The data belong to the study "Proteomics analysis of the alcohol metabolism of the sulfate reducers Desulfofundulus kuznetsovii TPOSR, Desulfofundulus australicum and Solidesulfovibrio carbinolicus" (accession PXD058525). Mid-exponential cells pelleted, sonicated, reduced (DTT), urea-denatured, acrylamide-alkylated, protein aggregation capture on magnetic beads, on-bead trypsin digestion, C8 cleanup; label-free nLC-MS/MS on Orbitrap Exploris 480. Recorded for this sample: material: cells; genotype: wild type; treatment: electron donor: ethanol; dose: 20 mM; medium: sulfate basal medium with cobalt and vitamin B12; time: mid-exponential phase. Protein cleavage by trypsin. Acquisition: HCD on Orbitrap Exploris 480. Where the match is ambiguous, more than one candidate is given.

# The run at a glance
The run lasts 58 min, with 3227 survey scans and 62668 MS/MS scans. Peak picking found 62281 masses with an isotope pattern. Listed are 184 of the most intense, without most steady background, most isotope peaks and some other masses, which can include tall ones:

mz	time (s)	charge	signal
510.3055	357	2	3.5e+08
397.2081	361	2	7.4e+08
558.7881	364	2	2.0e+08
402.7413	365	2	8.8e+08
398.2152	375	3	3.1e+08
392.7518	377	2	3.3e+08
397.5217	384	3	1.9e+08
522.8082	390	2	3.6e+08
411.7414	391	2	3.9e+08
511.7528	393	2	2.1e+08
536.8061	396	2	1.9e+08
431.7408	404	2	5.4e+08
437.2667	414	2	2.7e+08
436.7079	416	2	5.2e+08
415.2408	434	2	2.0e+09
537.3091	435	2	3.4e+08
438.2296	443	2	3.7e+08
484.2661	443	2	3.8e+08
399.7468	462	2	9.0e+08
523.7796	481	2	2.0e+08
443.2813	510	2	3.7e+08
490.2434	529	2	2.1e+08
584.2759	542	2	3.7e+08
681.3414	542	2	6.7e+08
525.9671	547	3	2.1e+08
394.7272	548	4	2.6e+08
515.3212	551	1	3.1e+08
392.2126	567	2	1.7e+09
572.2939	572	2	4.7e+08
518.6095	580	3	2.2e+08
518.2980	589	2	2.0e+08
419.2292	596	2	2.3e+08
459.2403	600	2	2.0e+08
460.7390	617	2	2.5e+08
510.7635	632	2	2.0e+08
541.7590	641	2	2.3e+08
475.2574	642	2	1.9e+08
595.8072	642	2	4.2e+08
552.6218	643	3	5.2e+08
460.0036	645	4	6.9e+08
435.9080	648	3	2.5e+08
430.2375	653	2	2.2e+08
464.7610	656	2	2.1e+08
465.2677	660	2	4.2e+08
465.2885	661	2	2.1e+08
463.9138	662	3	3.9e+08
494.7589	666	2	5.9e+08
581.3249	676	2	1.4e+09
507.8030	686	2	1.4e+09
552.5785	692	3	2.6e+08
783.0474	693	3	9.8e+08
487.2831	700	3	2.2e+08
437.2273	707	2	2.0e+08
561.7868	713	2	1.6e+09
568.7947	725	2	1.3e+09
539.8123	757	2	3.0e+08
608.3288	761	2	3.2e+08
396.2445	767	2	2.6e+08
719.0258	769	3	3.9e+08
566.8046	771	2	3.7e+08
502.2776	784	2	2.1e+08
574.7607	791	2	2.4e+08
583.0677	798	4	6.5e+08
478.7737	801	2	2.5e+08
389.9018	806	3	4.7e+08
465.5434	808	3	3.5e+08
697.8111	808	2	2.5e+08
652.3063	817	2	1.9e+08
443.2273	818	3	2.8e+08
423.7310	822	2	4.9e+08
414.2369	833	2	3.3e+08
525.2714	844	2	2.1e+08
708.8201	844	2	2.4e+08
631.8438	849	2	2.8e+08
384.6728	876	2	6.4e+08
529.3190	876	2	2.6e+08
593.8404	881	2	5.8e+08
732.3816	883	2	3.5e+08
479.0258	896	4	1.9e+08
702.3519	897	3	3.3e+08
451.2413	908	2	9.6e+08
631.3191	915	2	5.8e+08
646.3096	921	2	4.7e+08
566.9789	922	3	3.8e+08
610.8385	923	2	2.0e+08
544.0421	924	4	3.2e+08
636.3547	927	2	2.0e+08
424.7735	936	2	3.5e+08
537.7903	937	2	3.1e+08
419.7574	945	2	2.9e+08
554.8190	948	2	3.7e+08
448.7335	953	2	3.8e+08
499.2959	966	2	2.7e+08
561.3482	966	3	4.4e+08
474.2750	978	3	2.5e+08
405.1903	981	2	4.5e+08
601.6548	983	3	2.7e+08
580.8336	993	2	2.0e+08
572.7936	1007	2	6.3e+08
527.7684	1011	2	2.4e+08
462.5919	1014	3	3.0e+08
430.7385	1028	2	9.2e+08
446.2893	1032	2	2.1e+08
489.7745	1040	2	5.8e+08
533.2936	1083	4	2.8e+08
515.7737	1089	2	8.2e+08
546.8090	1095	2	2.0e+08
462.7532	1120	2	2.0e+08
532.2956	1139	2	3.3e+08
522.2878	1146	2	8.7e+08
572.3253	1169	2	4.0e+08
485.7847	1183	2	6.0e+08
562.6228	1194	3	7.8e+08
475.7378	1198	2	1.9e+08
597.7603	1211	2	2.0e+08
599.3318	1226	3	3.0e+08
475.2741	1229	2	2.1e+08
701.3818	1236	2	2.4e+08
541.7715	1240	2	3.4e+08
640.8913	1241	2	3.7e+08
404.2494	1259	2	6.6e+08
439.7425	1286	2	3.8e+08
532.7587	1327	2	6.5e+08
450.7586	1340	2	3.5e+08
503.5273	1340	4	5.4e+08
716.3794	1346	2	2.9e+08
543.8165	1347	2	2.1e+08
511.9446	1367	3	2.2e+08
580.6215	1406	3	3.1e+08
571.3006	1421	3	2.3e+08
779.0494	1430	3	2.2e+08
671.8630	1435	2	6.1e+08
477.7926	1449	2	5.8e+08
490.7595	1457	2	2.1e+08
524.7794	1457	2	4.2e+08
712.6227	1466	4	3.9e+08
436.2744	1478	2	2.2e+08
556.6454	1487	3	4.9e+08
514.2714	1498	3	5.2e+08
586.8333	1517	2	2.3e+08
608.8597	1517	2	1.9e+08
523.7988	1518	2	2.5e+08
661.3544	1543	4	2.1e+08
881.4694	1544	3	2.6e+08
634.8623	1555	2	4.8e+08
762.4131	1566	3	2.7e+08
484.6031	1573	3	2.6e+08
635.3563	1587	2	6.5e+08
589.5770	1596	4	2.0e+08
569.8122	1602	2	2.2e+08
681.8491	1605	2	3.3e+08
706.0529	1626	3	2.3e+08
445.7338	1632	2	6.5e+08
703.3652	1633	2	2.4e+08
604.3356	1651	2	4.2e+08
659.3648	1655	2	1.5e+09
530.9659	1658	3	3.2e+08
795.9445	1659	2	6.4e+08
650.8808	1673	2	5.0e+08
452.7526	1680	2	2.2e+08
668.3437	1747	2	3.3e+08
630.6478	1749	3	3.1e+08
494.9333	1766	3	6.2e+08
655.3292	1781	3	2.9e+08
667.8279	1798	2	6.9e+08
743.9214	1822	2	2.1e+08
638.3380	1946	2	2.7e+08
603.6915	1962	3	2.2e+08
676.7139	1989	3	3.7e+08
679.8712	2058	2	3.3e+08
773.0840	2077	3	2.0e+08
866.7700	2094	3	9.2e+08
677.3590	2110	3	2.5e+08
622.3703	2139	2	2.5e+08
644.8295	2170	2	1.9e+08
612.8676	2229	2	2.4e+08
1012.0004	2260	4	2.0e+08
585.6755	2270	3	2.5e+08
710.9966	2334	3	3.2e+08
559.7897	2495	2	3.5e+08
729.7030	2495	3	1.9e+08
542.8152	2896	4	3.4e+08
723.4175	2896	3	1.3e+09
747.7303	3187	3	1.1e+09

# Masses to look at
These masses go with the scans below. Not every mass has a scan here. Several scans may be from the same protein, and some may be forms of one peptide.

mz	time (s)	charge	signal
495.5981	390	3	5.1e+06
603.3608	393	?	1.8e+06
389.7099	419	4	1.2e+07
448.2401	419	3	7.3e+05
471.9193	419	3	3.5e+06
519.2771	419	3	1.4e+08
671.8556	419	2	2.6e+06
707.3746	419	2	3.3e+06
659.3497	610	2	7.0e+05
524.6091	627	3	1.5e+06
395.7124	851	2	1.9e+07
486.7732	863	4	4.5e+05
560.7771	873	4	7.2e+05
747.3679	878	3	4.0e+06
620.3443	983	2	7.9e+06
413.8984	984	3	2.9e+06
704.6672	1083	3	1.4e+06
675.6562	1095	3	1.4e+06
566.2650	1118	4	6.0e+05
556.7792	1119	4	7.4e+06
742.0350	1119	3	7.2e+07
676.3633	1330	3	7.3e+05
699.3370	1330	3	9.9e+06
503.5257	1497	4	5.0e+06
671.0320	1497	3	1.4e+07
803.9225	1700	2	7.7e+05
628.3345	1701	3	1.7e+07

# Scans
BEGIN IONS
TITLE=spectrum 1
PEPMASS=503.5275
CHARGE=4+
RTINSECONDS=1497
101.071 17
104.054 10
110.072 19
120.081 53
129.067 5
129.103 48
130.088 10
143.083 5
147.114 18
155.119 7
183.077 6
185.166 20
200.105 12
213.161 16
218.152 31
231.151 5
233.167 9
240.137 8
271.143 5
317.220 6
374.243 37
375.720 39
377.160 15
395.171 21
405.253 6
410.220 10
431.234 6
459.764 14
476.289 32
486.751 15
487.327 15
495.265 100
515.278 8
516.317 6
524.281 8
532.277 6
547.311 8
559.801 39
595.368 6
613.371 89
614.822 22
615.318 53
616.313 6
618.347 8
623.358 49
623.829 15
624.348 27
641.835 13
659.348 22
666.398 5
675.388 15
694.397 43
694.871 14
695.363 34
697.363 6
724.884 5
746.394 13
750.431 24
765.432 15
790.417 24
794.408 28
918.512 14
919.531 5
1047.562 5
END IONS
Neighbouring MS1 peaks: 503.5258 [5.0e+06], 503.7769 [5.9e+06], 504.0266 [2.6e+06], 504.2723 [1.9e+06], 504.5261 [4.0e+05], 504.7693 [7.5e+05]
Top hit: KYLAFAAQAEKDGMIGVAK (prob. 99%)
Protein: Rubrerythrin (C3Y92_09105, A0A4P6HKD0, Solidesulfovibrio carbinolicus)
Fragment annotation:
101.07: imm(Q)
104.05: imm(M)
120.08: imm(F)
129.10: y1-H2O
130.09: y1-NH3
143.08: AA internal
147.11: y1
200.11: AQ internal
218.15: y2
271.14: AAQ internal
317.22: y3
374.24: y4
405.25: b3
459.76: y9^2+
476.29: b4
487.33: y5
495.27: YLAF internal
515.28: y10-H2O^2+
524.28: y10^2+
559.80: y11^2+
595.37: a5
614.82: y12-H2O^2+
615.32: y12-NH3^2+
623.36: b5
623.83: y12^2+
659.35: y13^2+
666.40: a6
675.39: y7
694.40: b6
694.87: y14^2+
697.36: b13^2+
765.43: b7
790.42: y8
918.51: y9
1047.56: y10

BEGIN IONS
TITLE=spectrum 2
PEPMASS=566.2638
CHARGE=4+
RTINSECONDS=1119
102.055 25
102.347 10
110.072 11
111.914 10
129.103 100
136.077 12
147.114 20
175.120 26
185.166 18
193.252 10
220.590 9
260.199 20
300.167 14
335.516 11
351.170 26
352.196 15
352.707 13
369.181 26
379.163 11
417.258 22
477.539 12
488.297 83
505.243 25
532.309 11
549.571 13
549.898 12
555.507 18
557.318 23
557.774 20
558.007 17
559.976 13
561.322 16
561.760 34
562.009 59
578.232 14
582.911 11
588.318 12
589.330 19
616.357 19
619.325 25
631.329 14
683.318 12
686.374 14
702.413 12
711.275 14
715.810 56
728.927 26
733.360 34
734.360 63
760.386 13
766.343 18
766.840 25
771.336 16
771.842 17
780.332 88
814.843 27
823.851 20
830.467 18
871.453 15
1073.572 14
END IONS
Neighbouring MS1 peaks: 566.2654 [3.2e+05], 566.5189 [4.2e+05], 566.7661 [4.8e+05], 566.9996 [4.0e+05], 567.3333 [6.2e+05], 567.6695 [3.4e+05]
Top hit: SKTMNNLQEAFAGESQANRK, carrying a calcium ion in place of two protons (+37.947 Da) at an undetermined site (prob. 40%)
Protein: Rubrerythrin (C3Y92_09105, A0A4P6HKD0, Solidesulfovibrio carbinolicus), if the peptide is right
Fragment annotation:
102.06: imm(E)
129.10: y1-H2O
147.11: y1
300.17: y5-NH3^2+
352.20: y6^2+
417.26: y3
488.30: y4
561.76: prec-H2O^4+
562.01: prec-NH3^4+
616.36: y5
686.37: y6-NH3
715.81: b13^2+
771.34: b14-H2O^2+
771.84: b14-H2O^2+ 13C
780.33: b14^2+
814.84: b15-H2O^2+
823.85: b15^2+
871.45: y8-H2O

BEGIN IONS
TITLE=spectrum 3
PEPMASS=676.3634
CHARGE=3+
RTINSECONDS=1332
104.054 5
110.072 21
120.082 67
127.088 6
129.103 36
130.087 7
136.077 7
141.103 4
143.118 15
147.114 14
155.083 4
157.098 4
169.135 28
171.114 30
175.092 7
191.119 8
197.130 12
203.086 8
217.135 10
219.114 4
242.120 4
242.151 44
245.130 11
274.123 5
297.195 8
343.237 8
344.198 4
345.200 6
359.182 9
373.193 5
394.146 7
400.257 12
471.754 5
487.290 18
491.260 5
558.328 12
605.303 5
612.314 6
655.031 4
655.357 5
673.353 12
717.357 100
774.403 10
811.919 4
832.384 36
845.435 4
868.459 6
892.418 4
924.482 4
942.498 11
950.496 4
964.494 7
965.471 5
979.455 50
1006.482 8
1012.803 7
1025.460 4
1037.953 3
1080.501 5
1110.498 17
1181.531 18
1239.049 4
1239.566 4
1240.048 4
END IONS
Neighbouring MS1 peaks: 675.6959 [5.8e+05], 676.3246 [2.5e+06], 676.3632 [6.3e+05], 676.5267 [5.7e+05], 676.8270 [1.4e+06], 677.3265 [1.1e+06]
Top hit: KYLAFAAQAEKDGM(ox)IGVAK (prob. 60%)
Protein: Rubrerythrin (C3Y92_09105, A0A4P6HKD0, Solidesulfovibrio carbinolicus), if the peptide is right
Fragment annotation:
104.05: imm(M)
120.08: imm(F)
129.10: y1-H2O
130.09: y1-NH3
136.08: imm(Y)
147.11: y1
655.03: prec-CH4SO^3+
811.92: y16^2+
868.46: y17^2+

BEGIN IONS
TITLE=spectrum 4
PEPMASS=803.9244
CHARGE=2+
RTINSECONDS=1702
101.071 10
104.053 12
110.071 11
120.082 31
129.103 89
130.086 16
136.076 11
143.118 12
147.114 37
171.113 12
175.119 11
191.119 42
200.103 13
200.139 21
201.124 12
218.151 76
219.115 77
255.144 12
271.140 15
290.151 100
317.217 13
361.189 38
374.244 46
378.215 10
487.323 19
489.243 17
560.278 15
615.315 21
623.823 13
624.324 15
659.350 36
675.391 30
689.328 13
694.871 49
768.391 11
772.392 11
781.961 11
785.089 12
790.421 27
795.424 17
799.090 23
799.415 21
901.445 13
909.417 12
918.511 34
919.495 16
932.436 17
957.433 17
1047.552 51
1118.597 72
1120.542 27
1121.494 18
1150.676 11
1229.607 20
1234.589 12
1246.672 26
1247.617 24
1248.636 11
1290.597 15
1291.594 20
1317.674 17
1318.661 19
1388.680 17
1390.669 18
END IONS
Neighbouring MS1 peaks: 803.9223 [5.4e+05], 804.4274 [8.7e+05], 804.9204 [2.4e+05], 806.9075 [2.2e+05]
Compared with scan 1, the neutral mass is about 404.25 Da lighter. Recurring here: that scan's y5, y7, y8, y9, y10, y12^2+, y13^2+ and y14^2+. Moved by the same mass: scan 1's b5 to 219.12 (b2 here), b6 to 290.15 (b3 here), b7 to 361.19 (b4 here).
Top hit: AFAAQAEKDGMIGVAK (prob. 99%)
Protein: Rubrerythrin (C3Y92_09105, A0A4P6HKD0, Solidesulfovibrio carbinolicus)
Fragment annotation:
101.07: imm(Q)
104.05: imm(M)
120.08: imm(F)
129.10: y1-H2O
130.09: y1-NH3
143.12: IG-CO internal
147.11: y1
171.11: IG internal
191.12: a2
200.10: AQ internal
200.14: y2-H2O
201.12: y2-NH3
218.15: y2
219.12: b2
271.14: AAQ internal
290.15: b3
317.22: y3
361.19: b4
374.24: y4
487.32: y5
489.24: b5
560.28: b6
615.32: y12-NH3^2+
623.82: y12^2+
624.32: y12^2+ 13C
659.35: y13^2+
675.39: y7
689.33: b7
694.87: y14^2+
768.39: y15^2+
772.39: y8-H2O
790.42: y8
799.42: b8-H2O
918.51: y9
932.44: b9
1047.55: y10
1118.60: y11
1229.61: y12-NH3
1290.60: b13
1291.59: b13 13C
1317.67: y13

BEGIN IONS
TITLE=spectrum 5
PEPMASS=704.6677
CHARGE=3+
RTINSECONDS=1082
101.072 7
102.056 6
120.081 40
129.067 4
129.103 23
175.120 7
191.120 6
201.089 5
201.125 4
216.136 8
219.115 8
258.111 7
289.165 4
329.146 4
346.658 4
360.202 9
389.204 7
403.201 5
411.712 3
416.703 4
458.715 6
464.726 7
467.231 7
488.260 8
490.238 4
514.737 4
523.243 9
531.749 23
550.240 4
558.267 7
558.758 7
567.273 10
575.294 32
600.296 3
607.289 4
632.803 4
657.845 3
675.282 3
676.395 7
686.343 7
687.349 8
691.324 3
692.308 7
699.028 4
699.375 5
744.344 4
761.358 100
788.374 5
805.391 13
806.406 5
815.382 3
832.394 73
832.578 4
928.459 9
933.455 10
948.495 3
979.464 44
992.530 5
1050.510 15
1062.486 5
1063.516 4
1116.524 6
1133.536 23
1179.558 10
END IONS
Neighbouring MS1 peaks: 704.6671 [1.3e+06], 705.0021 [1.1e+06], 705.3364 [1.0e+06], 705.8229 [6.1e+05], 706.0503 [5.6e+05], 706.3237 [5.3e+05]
Top hit: SKTM(ox)NNLQEAFAGESQANR (prob. 99%)
Protein: Rubrerythrin (C3Y92_09105, A0A4P6HKD0, Solidesulfovibrio carbinolicus)
Fragment annotation:
101.07: imm(Q)
102.06: imm(E)
120.08: imm(F)
129.07: AG internal
175.12: y1
191.12: AF-CO internal
201.09: EA internal
216.14: b2
219.12: AF internal
258.11: QE internal
289.17: y2
329.15: QEA internal
346.66: b6^2+
360.20: y3
403.20: b7^2+
416.70: y8^2+
458.72: b8-NH3^2+
467.23: b8^2+
488.26: y4
490.24: y9^2+
523.24: b9-NH3^2+
531.75: b9^2+
558.27: y5-NH3
558.76: b10-NH3^2+
567.27: b10^2+
575.29: y5
675.28: b6-NH3
692.31: b6
744.34: y7-NH3
761.36: y7
788.37: b7-NH3
805.39: b7
815.38: y8-NH3
832.39: y8
933.46: b8
979.46: y9
1050.51: y10
1062.49: b9
1116.52: b10-NH3
1133.54: b10
1179.56: y11

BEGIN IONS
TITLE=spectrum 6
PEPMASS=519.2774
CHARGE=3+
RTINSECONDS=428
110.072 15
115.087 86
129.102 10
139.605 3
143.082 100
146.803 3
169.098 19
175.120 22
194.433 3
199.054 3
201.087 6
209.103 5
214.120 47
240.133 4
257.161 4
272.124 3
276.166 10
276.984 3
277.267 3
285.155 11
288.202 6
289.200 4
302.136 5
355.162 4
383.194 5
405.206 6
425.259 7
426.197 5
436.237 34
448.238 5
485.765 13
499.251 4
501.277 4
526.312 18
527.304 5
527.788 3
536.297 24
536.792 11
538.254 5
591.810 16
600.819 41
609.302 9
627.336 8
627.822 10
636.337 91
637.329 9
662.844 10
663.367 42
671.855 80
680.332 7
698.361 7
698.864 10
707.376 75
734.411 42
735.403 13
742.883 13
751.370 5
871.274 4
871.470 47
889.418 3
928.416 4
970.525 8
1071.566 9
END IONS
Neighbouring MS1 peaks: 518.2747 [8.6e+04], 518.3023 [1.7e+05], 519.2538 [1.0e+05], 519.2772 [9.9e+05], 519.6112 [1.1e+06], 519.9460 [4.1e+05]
Top hit: AAAAAETVHAHTHLR (prob. 99%)
Protein: Rubrerythrin (C3Y92_09105, A0A4P6HKD0, Solidesulfovibrio carbinolicus)
Fragment annotation:
110.07: imm(H)
115.09: a2
143.08: b2
175.12: y1
201.09: AE internal
209.10: HA internal
214.12: b3
257.16: a4
272.12: AAE internal
285.16: b4
288.20: y2
302.14: AET internal
425.26: y3
436.24: y7^2+
448.24: y12^3+
485.77: y8^2+
526.31: y4
527.79: y9-NH3^2+
536.30: y9^2+
591.81: y10-H2O^2+
600.82: y10^2+
627.34: y11-H2O^2+
627.82: y11-NH3^2+
636.34: y11^2+
662.84: y12-H2O^2+
663.37: y5
671.86: y12^2+
698.36: y13-H2O^2+
698.86: y13-NH3^2+
707.38: y13^2+
734.41: y6
742.88: y14^2+
871.47: y7
970.53: y8

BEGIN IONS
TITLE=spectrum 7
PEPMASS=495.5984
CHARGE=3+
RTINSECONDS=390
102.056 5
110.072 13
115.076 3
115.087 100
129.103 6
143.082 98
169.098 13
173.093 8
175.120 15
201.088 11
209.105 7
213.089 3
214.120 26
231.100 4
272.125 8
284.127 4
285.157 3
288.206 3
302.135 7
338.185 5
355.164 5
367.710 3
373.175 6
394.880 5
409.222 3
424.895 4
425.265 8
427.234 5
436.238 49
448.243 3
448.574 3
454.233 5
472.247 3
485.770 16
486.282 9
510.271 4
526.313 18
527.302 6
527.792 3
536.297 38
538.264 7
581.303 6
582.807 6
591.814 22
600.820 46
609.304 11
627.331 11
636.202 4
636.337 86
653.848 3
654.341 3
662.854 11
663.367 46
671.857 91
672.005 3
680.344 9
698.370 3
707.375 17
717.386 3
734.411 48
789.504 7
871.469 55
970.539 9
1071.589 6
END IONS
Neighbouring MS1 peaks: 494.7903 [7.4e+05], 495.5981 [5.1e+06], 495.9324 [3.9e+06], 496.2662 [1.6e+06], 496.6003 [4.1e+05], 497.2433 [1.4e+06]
Compared with scan 6, this peptide measures about 71.04 Da lighter. Shared peaks include that scan's y8, y8^2+, y9^2+, y10^2+, y11^2+, y12^2+, y12^3+ and y13^2+.
Top hit: AAAAETVHAHTHLR (prob. 99%)
Protein: Rubrerythrin (C3Y92_09105, A0A4P6HKD0, Solidesulfovibrio carbinolicus)
Fragment annotation:
102.06: imm(E)
110.07: imm(H)
115.09: a2
143.08: b2
173.09: AE-CO internal
175.12: y1
201.09: AE internal
209.11: HA internal
213.09: ET-H2O internal
214.12: b3
231.10: ET internal
272.13: AAE internal
284.13: AET-H2O internal
285.16: b4
288.21: y2
302.14: AET internal
338.19: TVH internal
367.71: y6^2+
373.18: AAET internal
409.22: TVHA internal
425.27: y3
427.23: y7-H2O^2+
436.24: y7^2+
448.24: y12^3+
448.57: y12^3+ 13C
485.77: y8^2+
526.31: y4
536.30: y9^2+
591.81: y10-H2O^2+
600.82: y10^2+
627.33: y11-H2O^2+
636.34: y11^2+
662.85: y12-H2O^2+
663.37: y5
671.86: y12^2+
698.37: y13-H2O^2+
707.38: y13^2+
717.39: y6-NH3
734.41: y6
871.47: y7
970.54: y8
1071.59: y9

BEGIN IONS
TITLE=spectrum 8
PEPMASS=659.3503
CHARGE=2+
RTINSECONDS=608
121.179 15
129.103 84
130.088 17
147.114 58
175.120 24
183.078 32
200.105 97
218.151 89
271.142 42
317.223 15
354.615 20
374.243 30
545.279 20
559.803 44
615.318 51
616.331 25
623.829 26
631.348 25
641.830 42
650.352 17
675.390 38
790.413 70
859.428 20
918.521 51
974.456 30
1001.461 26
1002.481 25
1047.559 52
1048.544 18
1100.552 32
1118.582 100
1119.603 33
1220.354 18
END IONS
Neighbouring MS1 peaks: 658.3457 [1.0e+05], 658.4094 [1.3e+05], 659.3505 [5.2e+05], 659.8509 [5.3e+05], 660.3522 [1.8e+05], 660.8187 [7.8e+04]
Against scan 4, the neutral mass is about 289.15 Da lighter. Recurring here: scan 4's y3, y4, y7, y8, y9, y10, y11 and y12^2+.
Top hit: AQAEKDGMIGVAK (prob. 99%)
Protein: Rubrerythrin (C3Y92_09105, A0A4P6HKD0, Solidesulfovibrio carbinolicus)
Fragment annotation:
129.10: y1-H2O
130.09: y1-NH3
147.11: y1
183.08: b2-NH3
200.11: b2
218.15: y2
271.14: b3
317.22: y3
374.24: y4
559.80: y11^2+
615.32: y12-NH3^2+
623.83: y12^2+
650.35: prec-H2O^2+
675.39: y7
790.41: y8
918.52: y9
1047.56: y10
1100.55: b11
1118.58: y11

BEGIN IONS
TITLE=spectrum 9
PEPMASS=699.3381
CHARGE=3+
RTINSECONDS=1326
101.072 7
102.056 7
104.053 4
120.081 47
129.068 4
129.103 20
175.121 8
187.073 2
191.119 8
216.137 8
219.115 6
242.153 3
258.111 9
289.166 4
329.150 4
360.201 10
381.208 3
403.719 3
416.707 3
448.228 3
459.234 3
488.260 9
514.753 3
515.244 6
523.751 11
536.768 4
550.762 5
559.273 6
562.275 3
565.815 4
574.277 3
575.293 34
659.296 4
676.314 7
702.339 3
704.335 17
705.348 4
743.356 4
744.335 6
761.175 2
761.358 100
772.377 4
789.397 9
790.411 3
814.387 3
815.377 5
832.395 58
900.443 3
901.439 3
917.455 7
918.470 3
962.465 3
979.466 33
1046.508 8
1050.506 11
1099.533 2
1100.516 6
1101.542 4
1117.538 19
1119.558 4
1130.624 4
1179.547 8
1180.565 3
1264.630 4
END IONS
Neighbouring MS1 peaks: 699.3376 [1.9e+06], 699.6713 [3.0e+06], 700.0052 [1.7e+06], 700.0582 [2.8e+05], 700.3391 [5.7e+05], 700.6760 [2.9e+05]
Relative to scan 5, the neutral mass is about 15.99 Da lighter. The peaks in common include scan 5's y4, y5, y7, y8, y8^2+, y9, y10 and y11. Moved by the same mass, divided by the ion's charge: that scan's b6 to 676.31, b7 to 789.40, b8 to 917.46, b8^2+ to 459.23, b9 to 1046.51.
Top hit: SKTMNNLQEAFAGESQANR (prob. 98%)
Protein: Rubrerythrin (C3Y92_09105, A0A4P6HKD0, Solidesulfovibrio carbinolicus)
Fragment annotation:
101.07: imm(Q)
102.06: imm(E)
104.05: imm(M)
120.08: imm(F)
129.07: AG internal
175.12: y1
187.07: GE internal
191.12: AF-CO internal
216.14: b2
219.12: AF internal
242.15: LQ internal
258.11: QE internal
289.17: y2
329.15: QEA internal
360.20: y3
416.71: y8^2+
448.23: b4
459.23: b8^2+
488.26: y4
514.75: b9-H2O^2+
515.24: b9-NH3^2+
523.75: b9^2+
550.76: b10-NH3^2+
559.27: b10^2+
562.28: b5
575.29: y5
659.30: b6-NH3
676.31: b6
702.34: y13-NH3^2+
704.34: y6
743.36: y7-H2O
744.34: y7-NH3
761.36: y7
772.38: b7-NH3
789.40: b7
814.39: y8-H2O
815.38: y8-NH3
832.40: y8
900.44: b8-NH3
917.46: b8
979.47: y9
1046.51: b9
1050.51: y10
1099.53: b10-H2O
1100.52: b10-NH3
1117.54: b10
1179.55: y11

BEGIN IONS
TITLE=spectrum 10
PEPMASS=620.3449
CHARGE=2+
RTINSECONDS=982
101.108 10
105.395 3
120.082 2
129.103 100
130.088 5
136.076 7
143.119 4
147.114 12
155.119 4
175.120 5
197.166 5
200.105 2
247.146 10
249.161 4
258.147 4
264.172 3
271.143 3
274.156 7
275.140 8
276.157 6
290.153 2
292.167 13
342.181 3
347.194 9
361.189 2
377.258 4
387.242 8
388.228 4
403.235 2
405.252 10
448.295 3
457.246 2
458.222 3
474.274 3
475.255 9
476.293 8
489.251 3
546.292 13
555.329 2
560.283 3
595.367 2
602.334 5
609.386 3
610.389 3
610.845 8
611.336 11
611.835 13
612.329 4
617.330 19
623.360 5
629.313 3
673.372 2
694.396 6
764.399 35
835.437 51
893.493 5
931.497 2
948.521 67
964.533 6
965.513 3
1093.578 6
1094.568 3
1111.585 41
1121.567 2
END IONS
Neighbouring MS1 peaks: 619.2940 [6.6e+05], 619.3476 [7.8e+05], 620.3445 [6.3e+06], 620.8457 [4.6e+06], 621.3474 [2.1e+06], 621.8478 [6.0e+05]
Compared with scan 1, the neutral mass is about 771.41 Da lighter. The peaks in common include scan 1's b3, b4, b5, b6 and y1. Moved by the same mass: scan 1's y10 to 276.16 (y2 here).
Top hit: KYLAFAAQAEK (prob. 99%)
Protein: Rubrerythrin (C3Y92_09105, A0A4P6HKD0, Solidesulfovibrio carbinolicus)
Fragment annotation:
101.11: a1
120.08: imm(F)
129.10: y1-H2O
130.09: y1-NH3
136.08: imm(Y)
147.11: y1
200.11: AQ internal
258.15: y2-H2O
264.17: a2
271.14: AAQ internal
274.16: b2-H2O
275.14: b2-NH3
276.16: y2
290.15: AFA internal
292.17: b2
342.18: AAQA internal
347.19: y3
361.19: AFAA internal
377.26: a3
387.24: b3-H2O
388.23: b3-NH3
403.24: LAFA internal
405.25: b3
448.30: a4
457.25: y4-H2O
475.26: y4
476.29: b4
546.29: y5
595.37: a5
611.34: prec-H2O^2+
611.84: prec-NH3^2+
617.33: y6
623.36: b5
694.40: b6
764.40: y7
835.44: y8
893.49: b8
931.50: y9-NH3
948.52: y9
964.53: b9
1093.58: b10
1094.57: y10-NH3
1111.59: y10

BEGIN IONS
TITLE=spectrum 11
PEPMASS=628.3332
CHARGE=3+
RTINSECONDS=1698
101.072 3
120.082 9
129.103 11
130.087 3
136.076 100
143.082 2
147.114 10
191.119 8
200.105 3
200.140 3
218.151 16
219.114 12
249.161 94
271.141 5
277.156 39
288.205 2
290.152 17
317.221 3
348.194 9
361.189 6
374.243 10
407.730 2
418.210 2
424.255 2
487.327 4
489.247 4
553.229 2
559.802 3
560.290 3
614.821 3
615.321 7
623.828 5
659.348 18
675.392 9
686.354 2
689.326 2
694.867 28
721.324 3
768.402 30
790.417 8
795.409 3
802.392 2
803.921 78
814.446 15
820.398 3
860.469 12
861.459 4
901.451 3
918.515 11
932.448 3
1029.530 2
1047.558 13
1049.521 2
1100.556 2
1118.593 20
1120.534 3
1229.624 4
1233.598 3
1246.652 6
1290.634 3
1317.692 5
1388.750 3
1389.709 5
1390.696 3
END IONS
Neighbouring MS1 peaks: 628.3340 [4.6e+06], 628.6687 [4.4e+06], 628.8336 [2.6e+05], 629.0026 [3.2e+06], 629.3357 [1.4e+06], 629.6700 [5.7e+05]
Against scan 1, this peptide measures about 128.10 Da lighter. The peaks in common include that scan's y7, y8, y9, y10, y11^2+, y12^2+, y13^2+ and y14^2+. Moved by the same mass: that scan's b3 to 277.16 (b2 here), b4 to 348.19 (b3 here).
Top hit: YLAFAAQAEKDGMIGVAK (prob. 99%)
Protein: Rubrerythrin (C3Y92_09105, A0A4P6HKD0, Solidesulfovibrio carbinolicus)
Fragment annotation:
101.07: imm(Q)
120.08: imm(F)
129.10: y1-H2O
130.09: y1-NH3
136.08: imm(Y)
143.08: AA internal
147.11: y1
191.12: AF-CO internal
200.11: AQ internal
200.14: y2-H2O
218.15: y2
219.11: AF internal
249.16: a2
271.14: AAQ internal
277.16: b2
290.15: AFA internal
317.22: y3
348.19: b3
361.19: AFAA internal
374.24: y4
418.21: FAAQ internal
487.33: y5
559.80: y11^2+
614.82: y12-H2O^2+
615.32: y12-NH3^2+
623.83: y12^2+
659.35: y13^2+
675.39: y7
686.35: y14-NH3^2+
694.87: y14^2+
768.40: y15^2+
790.42: y8
795.41: y16-NH3^2+
803.92: y16^2+
860.47: y17^2+
918.52: y9
1047.56: y10
1118.59: y11
1229.62: y12-NH3
1246.65: y12
1317.69: y13

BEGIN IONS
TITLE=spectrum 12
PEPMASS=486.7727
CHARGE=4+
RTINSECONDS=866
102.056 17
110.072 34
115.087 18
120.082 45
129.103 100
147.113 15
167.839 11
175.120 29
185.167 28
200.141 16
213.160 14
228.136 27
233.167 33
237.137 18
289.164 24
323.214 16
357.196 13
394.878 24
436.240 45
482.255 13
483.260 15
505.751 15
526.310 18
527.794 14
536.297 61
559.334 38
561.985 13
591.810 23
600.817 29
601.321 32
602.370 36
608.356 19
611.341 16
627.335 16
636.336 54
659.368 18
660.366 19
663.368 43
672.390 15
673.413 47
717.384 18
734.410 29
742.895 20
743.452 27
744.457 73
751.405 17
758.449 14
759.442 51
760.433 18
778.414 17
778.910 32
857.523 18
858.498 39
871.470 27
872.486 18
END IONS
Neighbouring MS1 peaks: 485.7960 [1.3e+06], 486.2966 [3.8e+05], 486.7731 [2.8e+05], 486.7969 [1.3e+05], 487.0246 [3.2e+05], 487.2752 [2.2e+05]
Compared with scan 6, this peptide measures about 388.25 Da heavier. Shared peaks include that scan's y5, y6, y7, y7^2+, y9^2+, y10^2+, y11^2+ and y14^2+. Shifted by that mass: scan 6's b3 to 602.37 (b6 here), b4 to 673.41 (b7 here).
Top hit: LFKAAAAAETVHAHTHLR (prob. 99%)
Protein: Rubrerythrin (C3Y92_09105, A0A4P6HKD0, Solidesulfovibrio carbinolicus)
Fragment annotation:
102.06: imm(E)
110.07: imm(H)
120.08: imm(F)
175.12: y1
200.14: KA internal
233.17: a2
237.14: VH internal
436.24: y7^2+
526.31: y4
536.30: y9^2+
561.99: y16^3+
591.81: y10-H2O^2+
600.82: y10^2+
601.32: y10^2+ 13C
602.37: b6
627.34: y11-H2O^2+
636.34: y11^2+
663.37: y5
673.41: b7
717.38: y6-NH3
734.41: y6
742.90: y14^2+
751.41: b15-H2O^2+
778.41: y15^2+
778.91: y15^2+ 13C
871.47: y7

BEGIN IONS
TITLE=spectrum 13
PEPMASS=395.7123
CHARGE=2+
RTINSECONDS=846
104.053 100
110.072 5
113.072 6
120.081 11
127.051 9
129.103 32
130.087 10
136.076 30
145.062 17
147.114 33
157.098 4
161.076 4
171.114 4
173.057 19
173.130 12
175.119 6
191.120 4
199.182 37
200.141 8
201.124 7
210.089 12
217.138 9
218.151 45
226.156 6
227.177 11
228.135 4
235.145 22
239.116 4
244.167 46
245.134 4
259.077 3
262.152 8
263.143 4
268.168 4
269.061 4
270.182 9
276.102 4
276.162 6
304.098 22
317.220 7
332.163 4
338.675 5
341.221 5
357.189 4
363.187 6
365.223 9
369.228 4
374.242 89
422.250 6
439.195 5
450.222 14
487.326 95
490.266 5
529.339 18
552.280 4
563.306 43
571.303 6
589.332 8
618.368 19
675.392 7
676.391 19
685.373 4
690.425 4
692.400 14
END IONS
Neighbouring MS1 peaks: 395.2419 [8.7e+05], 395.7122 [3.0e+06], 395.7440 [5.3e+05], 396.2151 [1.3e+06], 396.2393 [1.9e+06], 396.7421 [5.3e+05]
Compared with scan 8, the neutral mass is about 527.28 Da lighter. Recurring here: that scan's y1, y2, y3, y4 and y7.
Top hit: DGMIGVAK (prob. 99%)
Protein: Rubrerythrin (C3Y92_09105, A0A4P6HKD0, Solidesulfovibrio carbinolicus)
Fragment annotation:
104.05: imm(M)
129.10: y1-H2O
130.09: y1-NH3
145.06: a2
147.11: y1
157.10: GV internal
171.11: IG internal
173.06: b2
200.14: y2-H2O
201.12: y2-NH3
217.14: MI-CO internal
218.15: y2
228.14: GVA internal
244.17: y5^2+
245.13: MI internal
270.18: IGV internal
276.10: a3
304.10: b3
317.22: y3
341.22: IGVA internal
374.24: y4
487.33: y5
618.37: y6
675.39: y7

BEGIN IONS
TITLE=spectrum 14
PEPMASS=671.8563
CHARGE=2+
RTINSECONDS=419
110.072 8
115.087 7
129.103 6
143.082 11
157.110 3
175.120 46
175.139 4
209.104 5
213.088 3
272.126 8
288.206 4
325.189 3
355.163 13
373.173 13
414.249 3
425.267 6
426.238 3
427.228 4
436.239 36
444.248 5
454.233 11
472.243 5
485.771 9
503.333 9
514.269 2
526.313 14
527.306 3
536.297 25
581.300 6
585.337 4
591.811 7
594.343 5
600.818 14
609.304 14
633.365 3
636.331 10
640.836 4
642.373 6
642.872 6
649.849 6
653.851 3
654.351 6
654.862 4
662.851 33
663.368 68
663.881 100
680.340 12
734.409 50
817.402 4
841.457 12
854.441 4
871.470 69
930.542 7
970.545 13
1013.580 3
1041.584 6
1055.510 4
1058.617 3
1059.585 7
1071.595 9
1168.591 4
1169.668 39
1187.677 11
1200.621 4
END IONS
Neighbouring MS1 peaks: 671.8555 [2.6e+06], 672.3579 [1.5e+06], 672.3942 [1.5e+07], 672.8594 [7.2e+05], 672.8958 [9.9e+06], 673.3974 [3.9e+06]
Relative to scan 7, this peptide measures about 142.08 Da lighter. Shared peaks include scan 7's y7, y7^2+, y8, y8^2+, y9, y9^2+, y10^2+ and y11^2+.
Top hit: AAETVHAHTHLR (prob. 99%)
Protein: Rubrerythrin (C3Y92_09105, A0A4P6HKD0, Solidesulfovibrio carbinolicus)
Fragment annotation:
110.07: imm(H)
115.09: a2
143.08: b2
157.11: y1-H2O
175.12: y1
209.10: HA internal
272.13: b3
288.21: y2
355.16: b4-H2O
373.17: b4
425.27: y3
427.23: y7-H2O^2+
436.24: y7^2+
444.25: a5
454.23: b5-H2O
472.24: b5
485.77: y8^2+
526.31: y4
536.30: y9^2+
591.81: y10-H2O^2+
600.82: y10^2+
609.30: b6
636.33: y11^2+
662.85: prec-H2O^2+
663.37: y5
680.34: b7
734.41: y6
817.40: b8
854.44: y7-NH3
871.47: y7
970.55: y8
1055.51: b10
1071.60: y9
1168.59: b11
1200.62: y10

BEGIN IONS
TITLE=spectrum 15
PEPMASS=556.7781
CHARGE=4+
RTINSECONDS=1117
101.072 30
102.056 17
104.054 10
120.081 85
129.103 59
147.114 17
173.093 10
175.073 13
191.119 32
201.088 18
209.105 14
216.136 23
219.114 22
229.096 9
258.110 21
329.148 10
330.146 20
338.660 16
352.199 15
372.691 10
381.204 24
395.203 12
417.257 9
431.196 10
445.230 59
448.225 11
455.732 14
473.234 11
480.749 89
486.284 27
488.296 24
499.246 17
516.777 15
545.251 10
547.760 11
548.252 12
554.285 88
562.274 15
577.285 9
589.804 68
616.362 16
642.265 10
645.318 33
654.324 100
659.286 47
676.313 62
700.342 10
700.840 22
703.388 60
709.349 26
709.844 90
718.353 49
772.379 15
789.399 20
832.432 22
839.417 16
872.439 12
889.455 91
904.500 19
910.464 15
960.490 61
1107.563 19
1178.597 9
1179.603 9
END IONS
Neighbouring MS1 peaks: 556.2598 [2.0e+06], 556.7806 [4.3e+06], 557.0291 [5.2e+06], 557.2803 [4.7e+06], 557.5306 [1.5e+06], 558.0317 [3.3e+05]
Against scan 9, this peptide measures about 128.09 Da heavier. Shared peaks include that scan's b2, b4, b5, b6 and b7. Shifted by that mass: scan 9's y2 to 417.26 (y3 here), y3 to 488.30 (y4 here), y4 to 616.36 (y5 here), y5 to 703.39 (y6 here), y6 to 832.43 (y7 here).
Top hit: SKTMNNLQEAFAGESQANRK (prob. 99%)
Protein: Rubrerythrin (C3Y92_09105, A0A4P6HKD0, Solidesulfovibrio carbinolicus)
Fragment annotation:
101.07: imm(Q)
102.06: imm(E)
104.05: imm(M)
120.08: imm(F)
129.10: y1-H2O
147.11: y1
173.09: EA-CO internal
191.12: AF-CO internal
201.09: EA internal
216.14: b2
219.11: AF internal
229.10: NN internal
258.11: QE internal
329.15: QEA internal
330.15: b6-NH3^2+
338.66: b6^2+
352.20: y6^2+
395.20: b7^2+
417.26: y3
431.20: b4-NH3
445.23: y8^2+
448.23: b4
480.75: y9^2+
488.30: y4
554.29: y10^2+
562.27: b5
589.80: y11^2+
616.36: y5
645.32: y12-H2O^2+
654.32: y12^2+
659.29: b6-NH3
676.31: b6
703.39: y6
709.35: y13-H2O^2+
709.84: y13-NH3^2+
718.35: y13^2+
789.40: b7
832.43: y7
889.46: y8
960.49: y9
1107.56: y10
1178.60: y11
1179.60: y11 13C

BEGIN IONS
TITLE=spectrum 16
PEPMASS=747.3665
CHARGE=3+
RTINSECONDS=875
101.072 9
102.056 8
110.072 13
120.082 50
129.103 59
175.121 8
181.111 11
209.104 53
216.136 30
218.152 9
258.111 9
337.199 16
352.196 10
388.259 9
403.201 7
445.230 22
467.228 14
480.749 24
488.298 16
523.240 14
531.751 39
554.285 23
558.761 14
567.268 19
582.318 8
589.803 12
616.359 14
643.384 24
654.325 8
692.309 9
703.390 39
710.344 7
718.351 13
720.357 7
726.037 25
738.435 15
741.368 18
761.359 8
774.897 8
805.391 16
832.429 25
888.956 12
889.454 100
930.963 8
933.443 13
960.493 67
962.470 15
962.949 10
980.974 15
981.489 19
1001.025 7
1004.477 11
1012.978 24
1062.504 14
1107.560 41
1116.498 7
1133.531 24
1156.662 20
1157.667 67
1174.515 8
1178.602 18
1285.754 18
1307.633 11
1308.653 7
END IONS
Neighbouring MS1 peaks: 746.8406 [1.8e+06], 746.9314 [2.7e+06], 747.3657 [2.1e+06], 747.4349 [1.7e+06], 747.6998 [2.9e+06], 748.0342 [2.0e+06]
Compared with scan 15, the neutral mass is about 15.99 Da heavier. Recurring here: scan 15's y9, y9^2+, y10, y10^2+, y11, y11^2+, y12^2+ and y13^2+. Moved by the same mass, divided by the ion's charge: scan 15's b6 to 692.31, b7 to 805.39, b7^2+ to 403.20.
Top hit: SKTM(ox)NNLQEAFAGESQANRK (prob. 99%)
Protein: Rubrerythrin (C3Y92_09105, A0A4P6HKD0, Solidesulfovibrio carbinolicus)
Fragment annotation:
101.07: imm(Q)
102.06: imm(E)
120.08: imm(F)
129.10: y1-H2O
216.14: b2
258.11: QE internal
352.20: y6^2+
403.20: b7^2+
445.23: y8^2+
467.23: b8^2+
480.75: y9^2+
488.30: y4
523.24: b9-NH3^2+
531.75: b9^2+
554.29: y10^2+
558.76: b10-NH3^2+
567.27: b10^2+
589.80: y11^2+
616.36: y5
654.33: y12^2+
692.31: b6
703.39: y6
718.35: y13^2+
726.04: prec-CH4SO^3+
741.37: prec-H2O^3+
774.90: y14^2+
805.39: b7
832.43: y7
889.45: y8
933.44: b8
960.49: y9
962.47: y17^2+
1004.48: y18-NH3^2+
1012.98: y18^2+
1062.50: b9
1107.56: y10
1116.50: b10-NH3
1133.53: b10
1178.60: y11
1307.63: y12

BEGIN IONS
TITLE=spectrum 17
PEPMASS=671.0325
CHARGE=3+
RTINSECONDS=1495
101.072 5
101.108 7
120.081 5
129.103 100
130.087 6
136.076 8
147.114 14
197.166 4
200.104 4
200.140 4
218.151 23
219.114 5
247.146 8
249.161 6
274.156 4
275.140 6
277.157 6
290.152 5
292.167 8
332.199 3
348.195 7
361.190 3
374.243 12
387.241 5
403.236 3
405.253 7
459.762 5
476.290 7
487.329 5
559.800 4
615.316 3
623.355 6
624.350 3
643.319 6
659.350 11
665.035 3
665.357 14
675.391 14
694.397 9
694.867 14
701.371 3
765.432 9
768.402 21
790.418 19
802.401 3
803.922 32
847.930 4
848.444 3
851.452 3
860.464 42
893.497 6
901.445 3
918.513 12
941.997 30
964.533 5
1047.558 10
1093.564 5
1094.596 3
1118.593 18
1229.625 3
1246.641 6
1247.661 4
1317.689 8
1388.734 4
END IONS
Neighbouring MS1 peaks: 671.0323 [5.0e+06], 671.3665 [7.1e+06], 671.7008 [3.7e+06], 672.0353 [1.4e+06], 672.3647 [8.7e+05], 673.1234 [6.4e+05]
Same neutral mass as scan 1, in a different charge state and at about the same time. Recurring here: that scan's y7, y8, y9, y9^2+, y10, y11^2+, y13^2+ and y14^2+.
Top hit: KYLAFAAQAEKDGMIGVAK (prob. 99%)
Protein: Rubrerythrin (C3Y92_09105, A0A4P6HKD0, Solidesulfovibrio carbinolicus)
Fragment annotation:
101.07: imm(Q)
101.11: a1
120.08: imm(F)
129.10: y1-H2O
130.09: y1-NH3
136.08: imm(Y)
147.11: y1
200.10: AQ internal
200.14: y2-H2O
218.15: y2
219.11: AF internal
249.16: YL-CO internal
274.16: b2-H2O
275.14: b2-NH3
277.16: YL internal
290.15: AFA internal
292.17: b2
332.20: LAF internal
348.20: YLA internal
361.19: AFAA internal
374.24: y4
387.24: b3-H2O
403.24: LAFA internal
405.25: b3
459.76: y9^2+
476.29: b4
487.33: y5
559.80: y11^2+
615.32: y12-NH3^2+
623.36: b5
659.35: y13^2+
665.04: prec-H2O^3+
665.36: prec-NH3^3+
675.39: y7
694.40: b6
694.87: y14^2+
765.43: b7
768.40: y15^2+
790.42: y8
803.92: y16^2+
847.93: b16^2+
851.45: y17-H2O^2+
860.46: y17^2+
893.50: b8
918.51: y9
942.00: y18^2+
964.53: b9
1047.56: y10
1093.56: b10
1118.59: y11
1229.63: y12-NH3
1317.69: y13
1388.73: y14

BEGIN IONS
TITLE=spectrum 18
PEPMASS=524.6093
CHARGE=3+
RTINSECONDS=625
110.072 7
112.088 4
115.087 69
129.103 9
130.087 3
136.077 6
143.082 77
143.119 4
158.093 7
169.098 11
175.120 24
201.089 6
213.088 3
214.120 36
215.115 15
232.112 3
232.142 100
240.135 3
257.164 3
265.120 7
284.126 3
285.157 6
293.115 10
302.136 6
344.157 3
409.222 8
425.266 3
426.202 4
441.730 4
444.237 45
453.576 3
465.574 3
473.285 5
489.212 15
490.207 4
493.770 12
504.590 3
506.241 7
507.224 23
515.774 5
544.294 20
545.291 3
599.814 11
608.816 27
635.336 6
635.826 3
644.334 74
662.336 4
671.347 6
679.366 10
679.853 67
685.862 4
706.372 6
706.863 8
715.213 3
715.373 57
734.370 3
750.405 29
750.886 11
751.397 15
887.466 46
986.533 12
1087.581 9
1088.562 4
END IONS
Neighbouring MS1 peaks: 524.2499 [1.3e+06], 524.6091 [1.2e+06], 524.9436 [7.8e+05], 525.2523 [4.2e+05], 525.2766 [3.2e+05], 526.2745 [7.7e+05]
Compared with scan 6, the neutral mass is about 16.00 Da heavier. Shared peaks include that scan's b2, b3, b4, y1 and y3. Shifted by that mass, divided by the ion's charge: scan 6's y5 to 679.37, y6 to 750.41, y7 to 887.47, y7^2+ to 444.24, y8 to 986.53.
Top hit: AAAAAETVHAH(ox)THLR (prob. 65%) / AAAAAETVHAHTH(ox)LR (prob. 5%)
Protein: Rubrerythrin (C3Y92_09105, A0A4P6HKD0, Solidesulfovibrio carbinolicus), if the peptide is right
Fragment annotation, taking the likeliest candidate:
110.07: imm(H)
112.09: imm(R-NH3)
115.09: a2
143.08: b2
158.09: y1-NH3
175.12: y1
201.09: AE internal
214.12: b3
257.16: a4
284.13: AET-H2O internal
285.16: b4
302.14: AET internal
409.22: TVHA internal
425.27: y3
444.24: y7^2+
493.77: y8^2+
544.29: y9^2+
599.81: y10-H2O^2+
608.82: y10^2+
635.34: y11-H2O^2+
635.83: y11-NH3^2+
644.33: y11^2+
662.34: y5-NH3
679.37: y5
679.85: y12^2+
706.37: y13-H2O^2+
706.86: y13-NH3^2+
715.37: y13^2+
750.41: y6
750.89: y14^2+
887.47: y7
986.53: y8
1087.58: y9

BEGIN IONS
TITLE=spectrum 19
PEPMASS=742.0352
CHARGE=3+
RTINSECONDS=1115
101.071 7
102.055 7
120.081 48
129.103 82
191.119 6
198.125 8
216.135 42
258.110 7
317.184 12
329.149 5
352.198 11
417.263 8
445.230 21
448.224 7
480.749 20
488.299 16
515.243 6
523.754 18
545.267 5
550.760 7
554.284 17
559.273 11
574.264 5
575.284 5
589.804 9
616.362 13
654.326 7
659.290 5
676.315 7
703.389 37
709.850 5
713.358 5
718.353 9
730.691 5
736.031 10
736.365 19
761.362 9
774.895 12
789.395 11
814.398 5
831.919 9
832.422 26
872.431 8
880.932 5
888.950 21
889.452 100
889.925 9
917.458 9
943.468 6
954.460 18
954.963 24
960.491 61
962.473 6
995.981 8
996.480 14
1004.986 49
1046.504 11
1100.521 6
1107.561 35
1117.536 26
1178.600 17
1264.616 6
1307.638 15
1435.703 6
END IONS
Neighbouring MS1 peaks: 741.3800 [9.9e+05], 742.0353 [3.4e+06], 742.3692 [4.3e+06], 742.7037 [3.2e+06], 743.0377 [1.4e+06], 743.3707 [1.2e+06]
The same neutral mass as scan 15, in a different charge state and at about the same time. Shared peaks include that scan's y9, y9^2+, y10, y10^2+, y11, y11^2+, y12^2+ and y13^2+.
Top hit: SKTMNNLQEAFAGESQANRK (prob. 99%)
Protein: Rubrerythrin (C3Y92_09105, A0A4P6HKD0, Solidesulfovibrio carbinolicus)
Fragment annotation:
101.07: imm(Q)
102.06: imm(E)
120.08: imm(F)
129.10: y1-H2O
198.13: b2-H2O
216.14: b2
258.11: QE internal
317.18: b3
329.15: QEA internal
352.20: y6^2+
417.26: y3
445.23: y8^2+
448.22: b4
480.75: y9^2+
488.30: y4
515.24: b9-NH3^2+
523.75: b9^2+
550.76: b10-NH3^2+
554.28: y10^2+
559.27: b10^2+
589.80: y11^2+
616.36: y5
654.33: y12^2+
659.29: b6-NH3
676.32: b6
703.39: y6
718.35: y13^2+
736.03: prec-H2O^3+
736.37: prec-NH3^3+
761.36: b14^2+
774.90: y14^2+
789.40: b7
831.92: y15^2+
872.43: y8-NH3
889.45: y8
917.46: b8
943.47: y9-NH3
954.46: y17^2+
954.96: y17^2+ 13C
960.49: y9
995.98: y18-H2O^2+
996.48: y18-NH3^2+
1004.99: y18^2+
1046.50: b9
1100.52: b10-NH3
1107.56: y10
1117.54: b10
1178.60: y11
1264.62: b11
1307.64: y12
1435.70: y13

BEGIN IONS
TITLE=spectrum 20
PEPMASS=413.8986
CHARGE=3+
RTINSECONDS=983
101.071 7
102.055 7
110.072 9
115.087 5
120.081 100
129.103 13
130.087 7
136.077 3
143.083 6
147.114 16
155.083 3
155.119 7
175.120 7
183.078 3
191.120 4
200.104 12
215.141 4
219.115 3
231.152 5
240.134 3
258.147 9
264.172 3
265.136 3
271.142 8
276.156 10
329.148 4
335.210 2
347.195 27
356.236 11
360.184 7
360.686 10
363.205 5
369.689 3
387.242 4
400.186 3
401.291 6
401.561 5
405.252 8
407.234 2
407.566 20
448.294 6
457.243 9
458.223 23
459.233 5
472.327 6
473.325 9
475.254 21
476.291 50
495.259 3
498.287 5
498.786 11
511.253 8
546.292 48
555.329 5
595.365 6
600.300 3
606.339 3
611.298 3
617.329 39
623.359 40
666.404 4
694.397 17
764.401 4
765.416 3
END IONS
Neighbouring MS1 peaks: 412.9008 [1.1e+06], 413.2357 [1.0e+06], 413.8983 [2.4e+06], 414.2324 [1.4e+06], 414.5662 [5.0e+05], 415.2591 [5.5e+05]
The same neutral mass as scan 10, at another charge and at about the same time. Shared peaks include that scan's b6, y1, y2, y3, y4, y5, y6 and y7.
Top hit: KYLAFAAQAEK (prob. 99%)
Protein: Rubrerythrin (C3Y92_09105, A0A4P6HKD0, Solidesulfovibrio carbinolicus)
Fragment annotation:
101.07: imm(Q)
102.06: imm(E)
115.09: AA-CO internal
120.08: imm(F)
129.10: y1-H2O
130.09: y1-NH3
136.08: imm(Y)
143.08: AA internal
147.11: y1
191.12: AF-CO internal
200.10: AQ internal
219.12: AF internal
258.15: y2-H2O
264.17: a2
265.14: y5-NH3^2+
271.14: AAQ internal
276.16: y2
329.15: QAE internal
347.20: y3
387.24: b3-H2O
400.19: AQAE internal
405.25: b3
448.29: a4
457.24: y4-H2O
458.22: y4-NH3
475.25: y4
476.29: b4
546.29: y5
595.37: a5
600.30: y6-NH3
617.33: y6
623.36: b5
666.40: a6
694.40: b6
764.40: y7

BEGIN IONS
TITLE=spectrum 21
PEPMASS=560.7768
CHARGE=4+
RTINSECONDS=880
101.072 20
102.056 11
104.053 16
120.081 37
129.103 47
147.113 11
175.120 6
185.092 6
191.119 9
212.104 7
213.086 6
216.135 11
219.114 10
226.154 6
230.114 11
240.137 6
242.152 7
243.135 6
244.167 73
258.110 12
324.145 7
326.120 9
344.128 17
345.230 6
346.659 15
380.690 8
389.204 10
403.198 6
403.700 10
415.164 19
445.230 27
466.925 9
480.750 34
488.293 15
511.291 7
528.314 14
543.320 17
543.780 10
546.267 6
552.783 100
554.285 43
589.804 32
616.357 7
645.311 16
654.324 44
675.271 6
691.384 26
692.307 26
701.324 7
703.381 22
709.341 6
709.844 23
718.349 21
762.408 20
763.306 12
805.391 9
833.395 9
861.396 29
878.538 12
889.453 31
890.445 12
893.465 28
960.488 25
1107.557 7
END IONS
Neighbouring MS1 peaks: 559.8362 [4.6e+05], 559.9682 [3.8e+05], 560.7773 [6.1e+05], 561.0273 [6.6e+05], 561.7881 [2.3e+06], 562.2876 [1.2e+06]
The same neutral mass as scan 16, in a different charge state and at about the same time. Shared peaks include that scan's y8^2+, y9, y9^2+, y10, y10^2+, y11^2+, y12^2+ and y13^2+.
Top hit: SKTM(ox)NNLQEAFAGESQANRK (prob. 99%)
Protein: Rubrerythrin (C3Y92_09105, A0A4P6HKD0, Solidesulfovibrio carbinolicus)
Fragment annotation:
101.07: imm(Q)
102.06: imm(E)
104.05: imm(M)
120.08: imm(F)
129.10: y1-H2O
147.11: y1
191.12: AF-CO internal
216.14: b2
219.11: AF internal
230.11: QE-CO internal
242.15: LQ internal
258.11: QE internal
346.66: b6^2+
403.20: b7^2+
445.23: y8^2+
480.75: y9^2+
488.29: y4
554.29: y10^2+
589.80: y11^2+
616.36: y5
645.31: y12-H2O^2+
654.32: y12^2+
675.27: b6-NH3
692.31: b6
703.38: y6
709.34: y13-H2O^2+
709.84: y13-NH3^2+
718.35: y13^2+
805.39: b7
889.45: y8
960.49: y9
1107.56: y10

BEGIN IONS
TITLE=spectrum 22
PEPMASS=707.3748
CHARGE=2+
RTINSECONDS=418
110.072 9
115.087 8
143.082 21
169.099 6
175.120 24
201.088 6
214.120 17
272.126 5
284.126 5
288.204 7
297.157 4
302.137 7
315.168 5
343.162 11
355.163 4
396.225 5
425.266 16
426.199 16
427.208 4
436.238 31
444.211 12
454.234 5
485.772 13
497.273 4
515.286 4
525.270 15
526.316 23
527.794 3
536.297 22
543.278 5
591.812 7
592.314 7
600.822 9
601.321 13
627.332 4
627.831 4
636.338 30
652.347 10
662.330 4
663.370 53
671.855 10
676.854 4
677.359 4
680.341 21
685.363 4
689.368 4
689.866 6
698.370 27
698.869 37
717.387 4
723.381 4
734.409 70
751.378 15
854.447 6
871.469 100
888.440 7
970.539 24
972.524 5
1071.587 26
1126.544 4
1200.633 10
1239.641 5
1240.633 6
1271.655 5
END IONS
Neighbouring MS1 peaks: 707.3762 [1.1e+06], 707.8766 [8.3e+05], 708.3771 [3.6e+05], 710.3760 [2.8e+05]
Compared with scan 14, this peptide measures about 71.04 Da heavier. The two peak together, so the shorter may have broken off the longer in the ion source. Shared peaks include that scan's y7^2+, y8, y8^2+, y9, y9^2+, y10, y10^2+ and y11^2+. Shifted by that mass: that scan's b3 to 343.16 (b4 here), b4 to 444.21 (b5 here), b5 to 543.28 (b6 here), b6 to 680.34 (b7 here), b7 to 751.38 (b8 here).
Top hit: AAAETVHAHTHLR (prob. 99%)
Protein: Rubrerythrin (C3Y92_09105, A0A4P6HKD0, Solidesulfovibrio carbinolicus)
Fragment annotation:
110.07: imm(H)
115.09: a2
143.08: b2
175.12: y1
201.09: AE internal
214.12: b3
272.13: AAE internal
284.13: AET-H2O internal
288.20: y2
302.14: AET internal
315.17: a4
343.16: b4
425.27: y3
426.20: b5-H2O
436.24: y7^2+
444.21: b5
485.77: y8^2+
515.29: a6
525.27: b6-H2O
526.32: y4
536.30: y9^2+
543.28: b6
591.81: y10-H2O^2+
592.31: y10-H2O^2+ 13C
600.82: y10^2+
601.32: y10^2+ 13C
627.33: y11-H2O^2+
627.83: y11-NH3^2+
636.34: y11^2+
652.35: a7
662.33: b7-H2O
663.37: y5
671.86: y12^2+
680.34: b7
698.37: prec-H2O^2+
698.87: prec-NH3^2+
717.39: y6-NH3
723.38: a8
734.41: y6
751.38: b8
854.45: y7-NH3
871.47: y7
888.44: b9
970.54: y8
1071.59: y9
1126.54: b11
1200.63: y10
1239.64: b12
1271.66: y11

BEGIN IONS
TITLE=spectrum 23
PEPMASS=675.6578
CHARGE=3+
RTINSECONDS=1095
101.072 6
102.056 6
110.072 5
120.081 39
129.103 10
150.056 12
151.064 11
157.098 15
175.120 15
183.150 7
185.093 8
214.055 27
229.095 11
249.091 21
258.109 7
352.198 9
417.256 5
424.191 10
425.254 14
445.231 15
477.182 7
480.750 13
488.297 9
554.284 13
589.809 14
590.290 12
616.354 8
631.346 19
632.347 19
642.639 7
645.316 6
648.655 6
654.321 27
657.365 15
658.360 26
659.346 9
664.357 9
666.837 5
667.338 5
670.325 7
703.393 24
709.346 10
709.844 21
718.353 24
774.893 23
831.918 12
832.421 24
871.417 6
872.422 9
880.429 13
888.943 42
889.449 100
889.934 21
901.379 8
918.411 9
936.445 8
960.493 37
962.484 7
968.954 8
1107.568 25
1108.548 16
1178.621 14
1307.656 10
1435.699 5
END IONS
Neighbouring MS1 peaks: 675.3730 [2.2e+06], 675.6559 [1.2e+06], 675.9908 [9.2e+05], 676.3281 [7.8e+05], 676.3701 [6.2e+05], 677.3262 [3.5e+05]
Relative to scan 16, this peptide measures about 215.13 Da lighter. The peaks in common include scan 16's y10, y10^2+, y11, y11^2+, y12, y12^2+, y13^2+ and y14^2+. Shifted by that mass: that scan's b6 to 477.18 (b4 here), b10 to 918.41 (b8 here).
Top hit: TM(ox)NNLQEAFAGESQANRK (prob. 99%)
Protein: Rubrerythrin (C3Y92_09105, A0A4P6HKD0, Solidesulfovibrio carbinolicus)
Fragment annotation:
101.07: imm(Q)
102.06: imm(E)
120.08: imm(F)
129.10: y1-H2O
185.09: b2-CH4SO
229.10: NN internal
249.09: b2
258.11: QE internal
352.20: y6^2+
417.26: y3
445.23: y8^2+
477.18: b4
480.75: y9^2+
488.30: y4
554.28: y10^2+
589.81: y11^2+
616.35: y5
645.32: y12-H2O^2+
654.32: y12^2+
703.39: y6
709.35: y13-H2O^2+
709.84: y13-NH3^2+
718.35: y13^2+
774.89: y14^2+
831.92: y15^2+
832.42: y7
872.42: y8-NH3
880.43: y16-NH3^2+
888.94: y16^2+
889.45: y8
901.38: b8-NH3
918.41: b8
960.49: y9
1107.57: y10
1178.62: y11
1307.66: y12
1435.70: y13

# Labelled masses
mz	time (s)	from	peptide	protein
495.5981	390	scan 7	AAAAETVHAHTHLR	Rubrerythrin (A0A4P6HKD0)
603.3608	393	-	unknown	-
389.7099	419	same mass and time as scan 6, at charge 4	AAAAAETVHAHTHLR	Rubrerythrin (A0A4P6HKD0)
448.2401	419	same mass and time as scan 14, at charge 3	AAETVHAHTHLR	Rubrerythrin (A0A4P6HKD0)
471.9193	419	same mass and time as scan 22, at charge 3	AAAETVHAHTHLR	Rubrerythrin (A0A4P6HKD0)
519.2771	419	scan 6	AAAAAETVHAHTHLR	Rubrerythrin (A0A4P6HKD0)
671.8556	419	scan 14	AAETVHAHTHLR	Rubrerythrin (A0A4P6HKD0)
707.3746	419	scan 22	AAAETVHAHTHLR	Rubrerythrin (A0A4P6HKD0)
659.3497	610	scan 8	AQAEKDGMIGVAK	Rubrerythrin (A0A4P6HKD0)
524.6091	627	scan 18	AAAAAETVHAH(ox)THLR (uncertain)	Rubrerythrin (A0A4P6HKD0), if the peptide is right
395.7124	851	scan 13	DGMIGVAK	Rubrerythrin (A0A4P6HKD0)
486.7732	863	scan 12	LFKAAAAAETVHAHTHLR	Rubrerythrin (A0A4P6HKD0)
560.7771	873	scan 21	SKTM(ox)NNLQEAFAGESQANRK	Rubrerythrin (A0A4P6HKD0)
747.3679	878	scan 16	SKTM(ox)NNLQEAFAGESQANRK	Rubrerythrin (A0A4P6HKD0)
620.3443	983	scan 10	KYLAFAAQAEK	Rubrerythrin (A0A4P6HKD0)
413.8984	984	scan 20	KYLAFAAQAEK	Rubrerythrin (A0A4P6HKD0)
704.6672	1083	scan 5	SKTM(ox)NNLQEAFAGESQANR	Rubrerythrin (A0A4P6HKD0)
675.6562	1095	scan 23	TM(ox)NNLQEAFAGESQANRK	Rubrerythrin (A0A4P6HKD0)
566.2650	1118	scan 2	SKTMNNLQEAFAGESQANRK, carrying a calcium ion in place of two protons (+37.947 Da) at an undetermined site (only a guess)	Rubrerythrin (A0A4P6HKD0), if the peptide is right
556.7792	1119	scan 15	SKTMNNLQEAFAGESQANRK	Rubrerythrin (A0A4P6HKD0)
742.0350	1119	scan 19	SKTMNNLQEAFAGESQANRK	Rubrerythrin (A0A4P6HKD0)
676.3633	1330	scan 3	KYLAFAAQAEKDGM(ox)IGVAK (uncertain)	Rubrerythrin (A0A4P6HKD0), if the peptide is right
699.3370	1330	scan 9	SKTMNNLQEAFAGESQANR	Rubrerythrin (A0A4P6HKD0)
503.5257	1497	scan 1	KYLAFAAQAEKDGMIGVAK	Rubrerythrin (A0A4P6HKD0)
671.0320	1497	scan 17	KYLAFAAQAEKDGMIGVAK	Rubrerythrin (A0A4P6HKD0)
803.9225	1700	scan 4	AFAAQAEKDGMIGVAK	Rubrerythrin (A0A4P6HKD0)
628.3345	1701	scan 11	YLAFAAQAEKDGMIGVAK	Rubrerythrin (A0A4P6HKD0)

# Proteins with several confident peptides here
- Scans 1, 4, 5, 6, 7, 8, 9, 10, 11, 12, 13, 14, 15, 16, 17, 19, 20, 21, 22 and 23: 14 peptides of Rubrerythrin (C3Y92_09105, A0A4P6HKD0, Solidesulfovibrio carbinolicus). These scans cover residues 2-57 of its 164 residues. Scans 2, 3 and 18 may belong here too.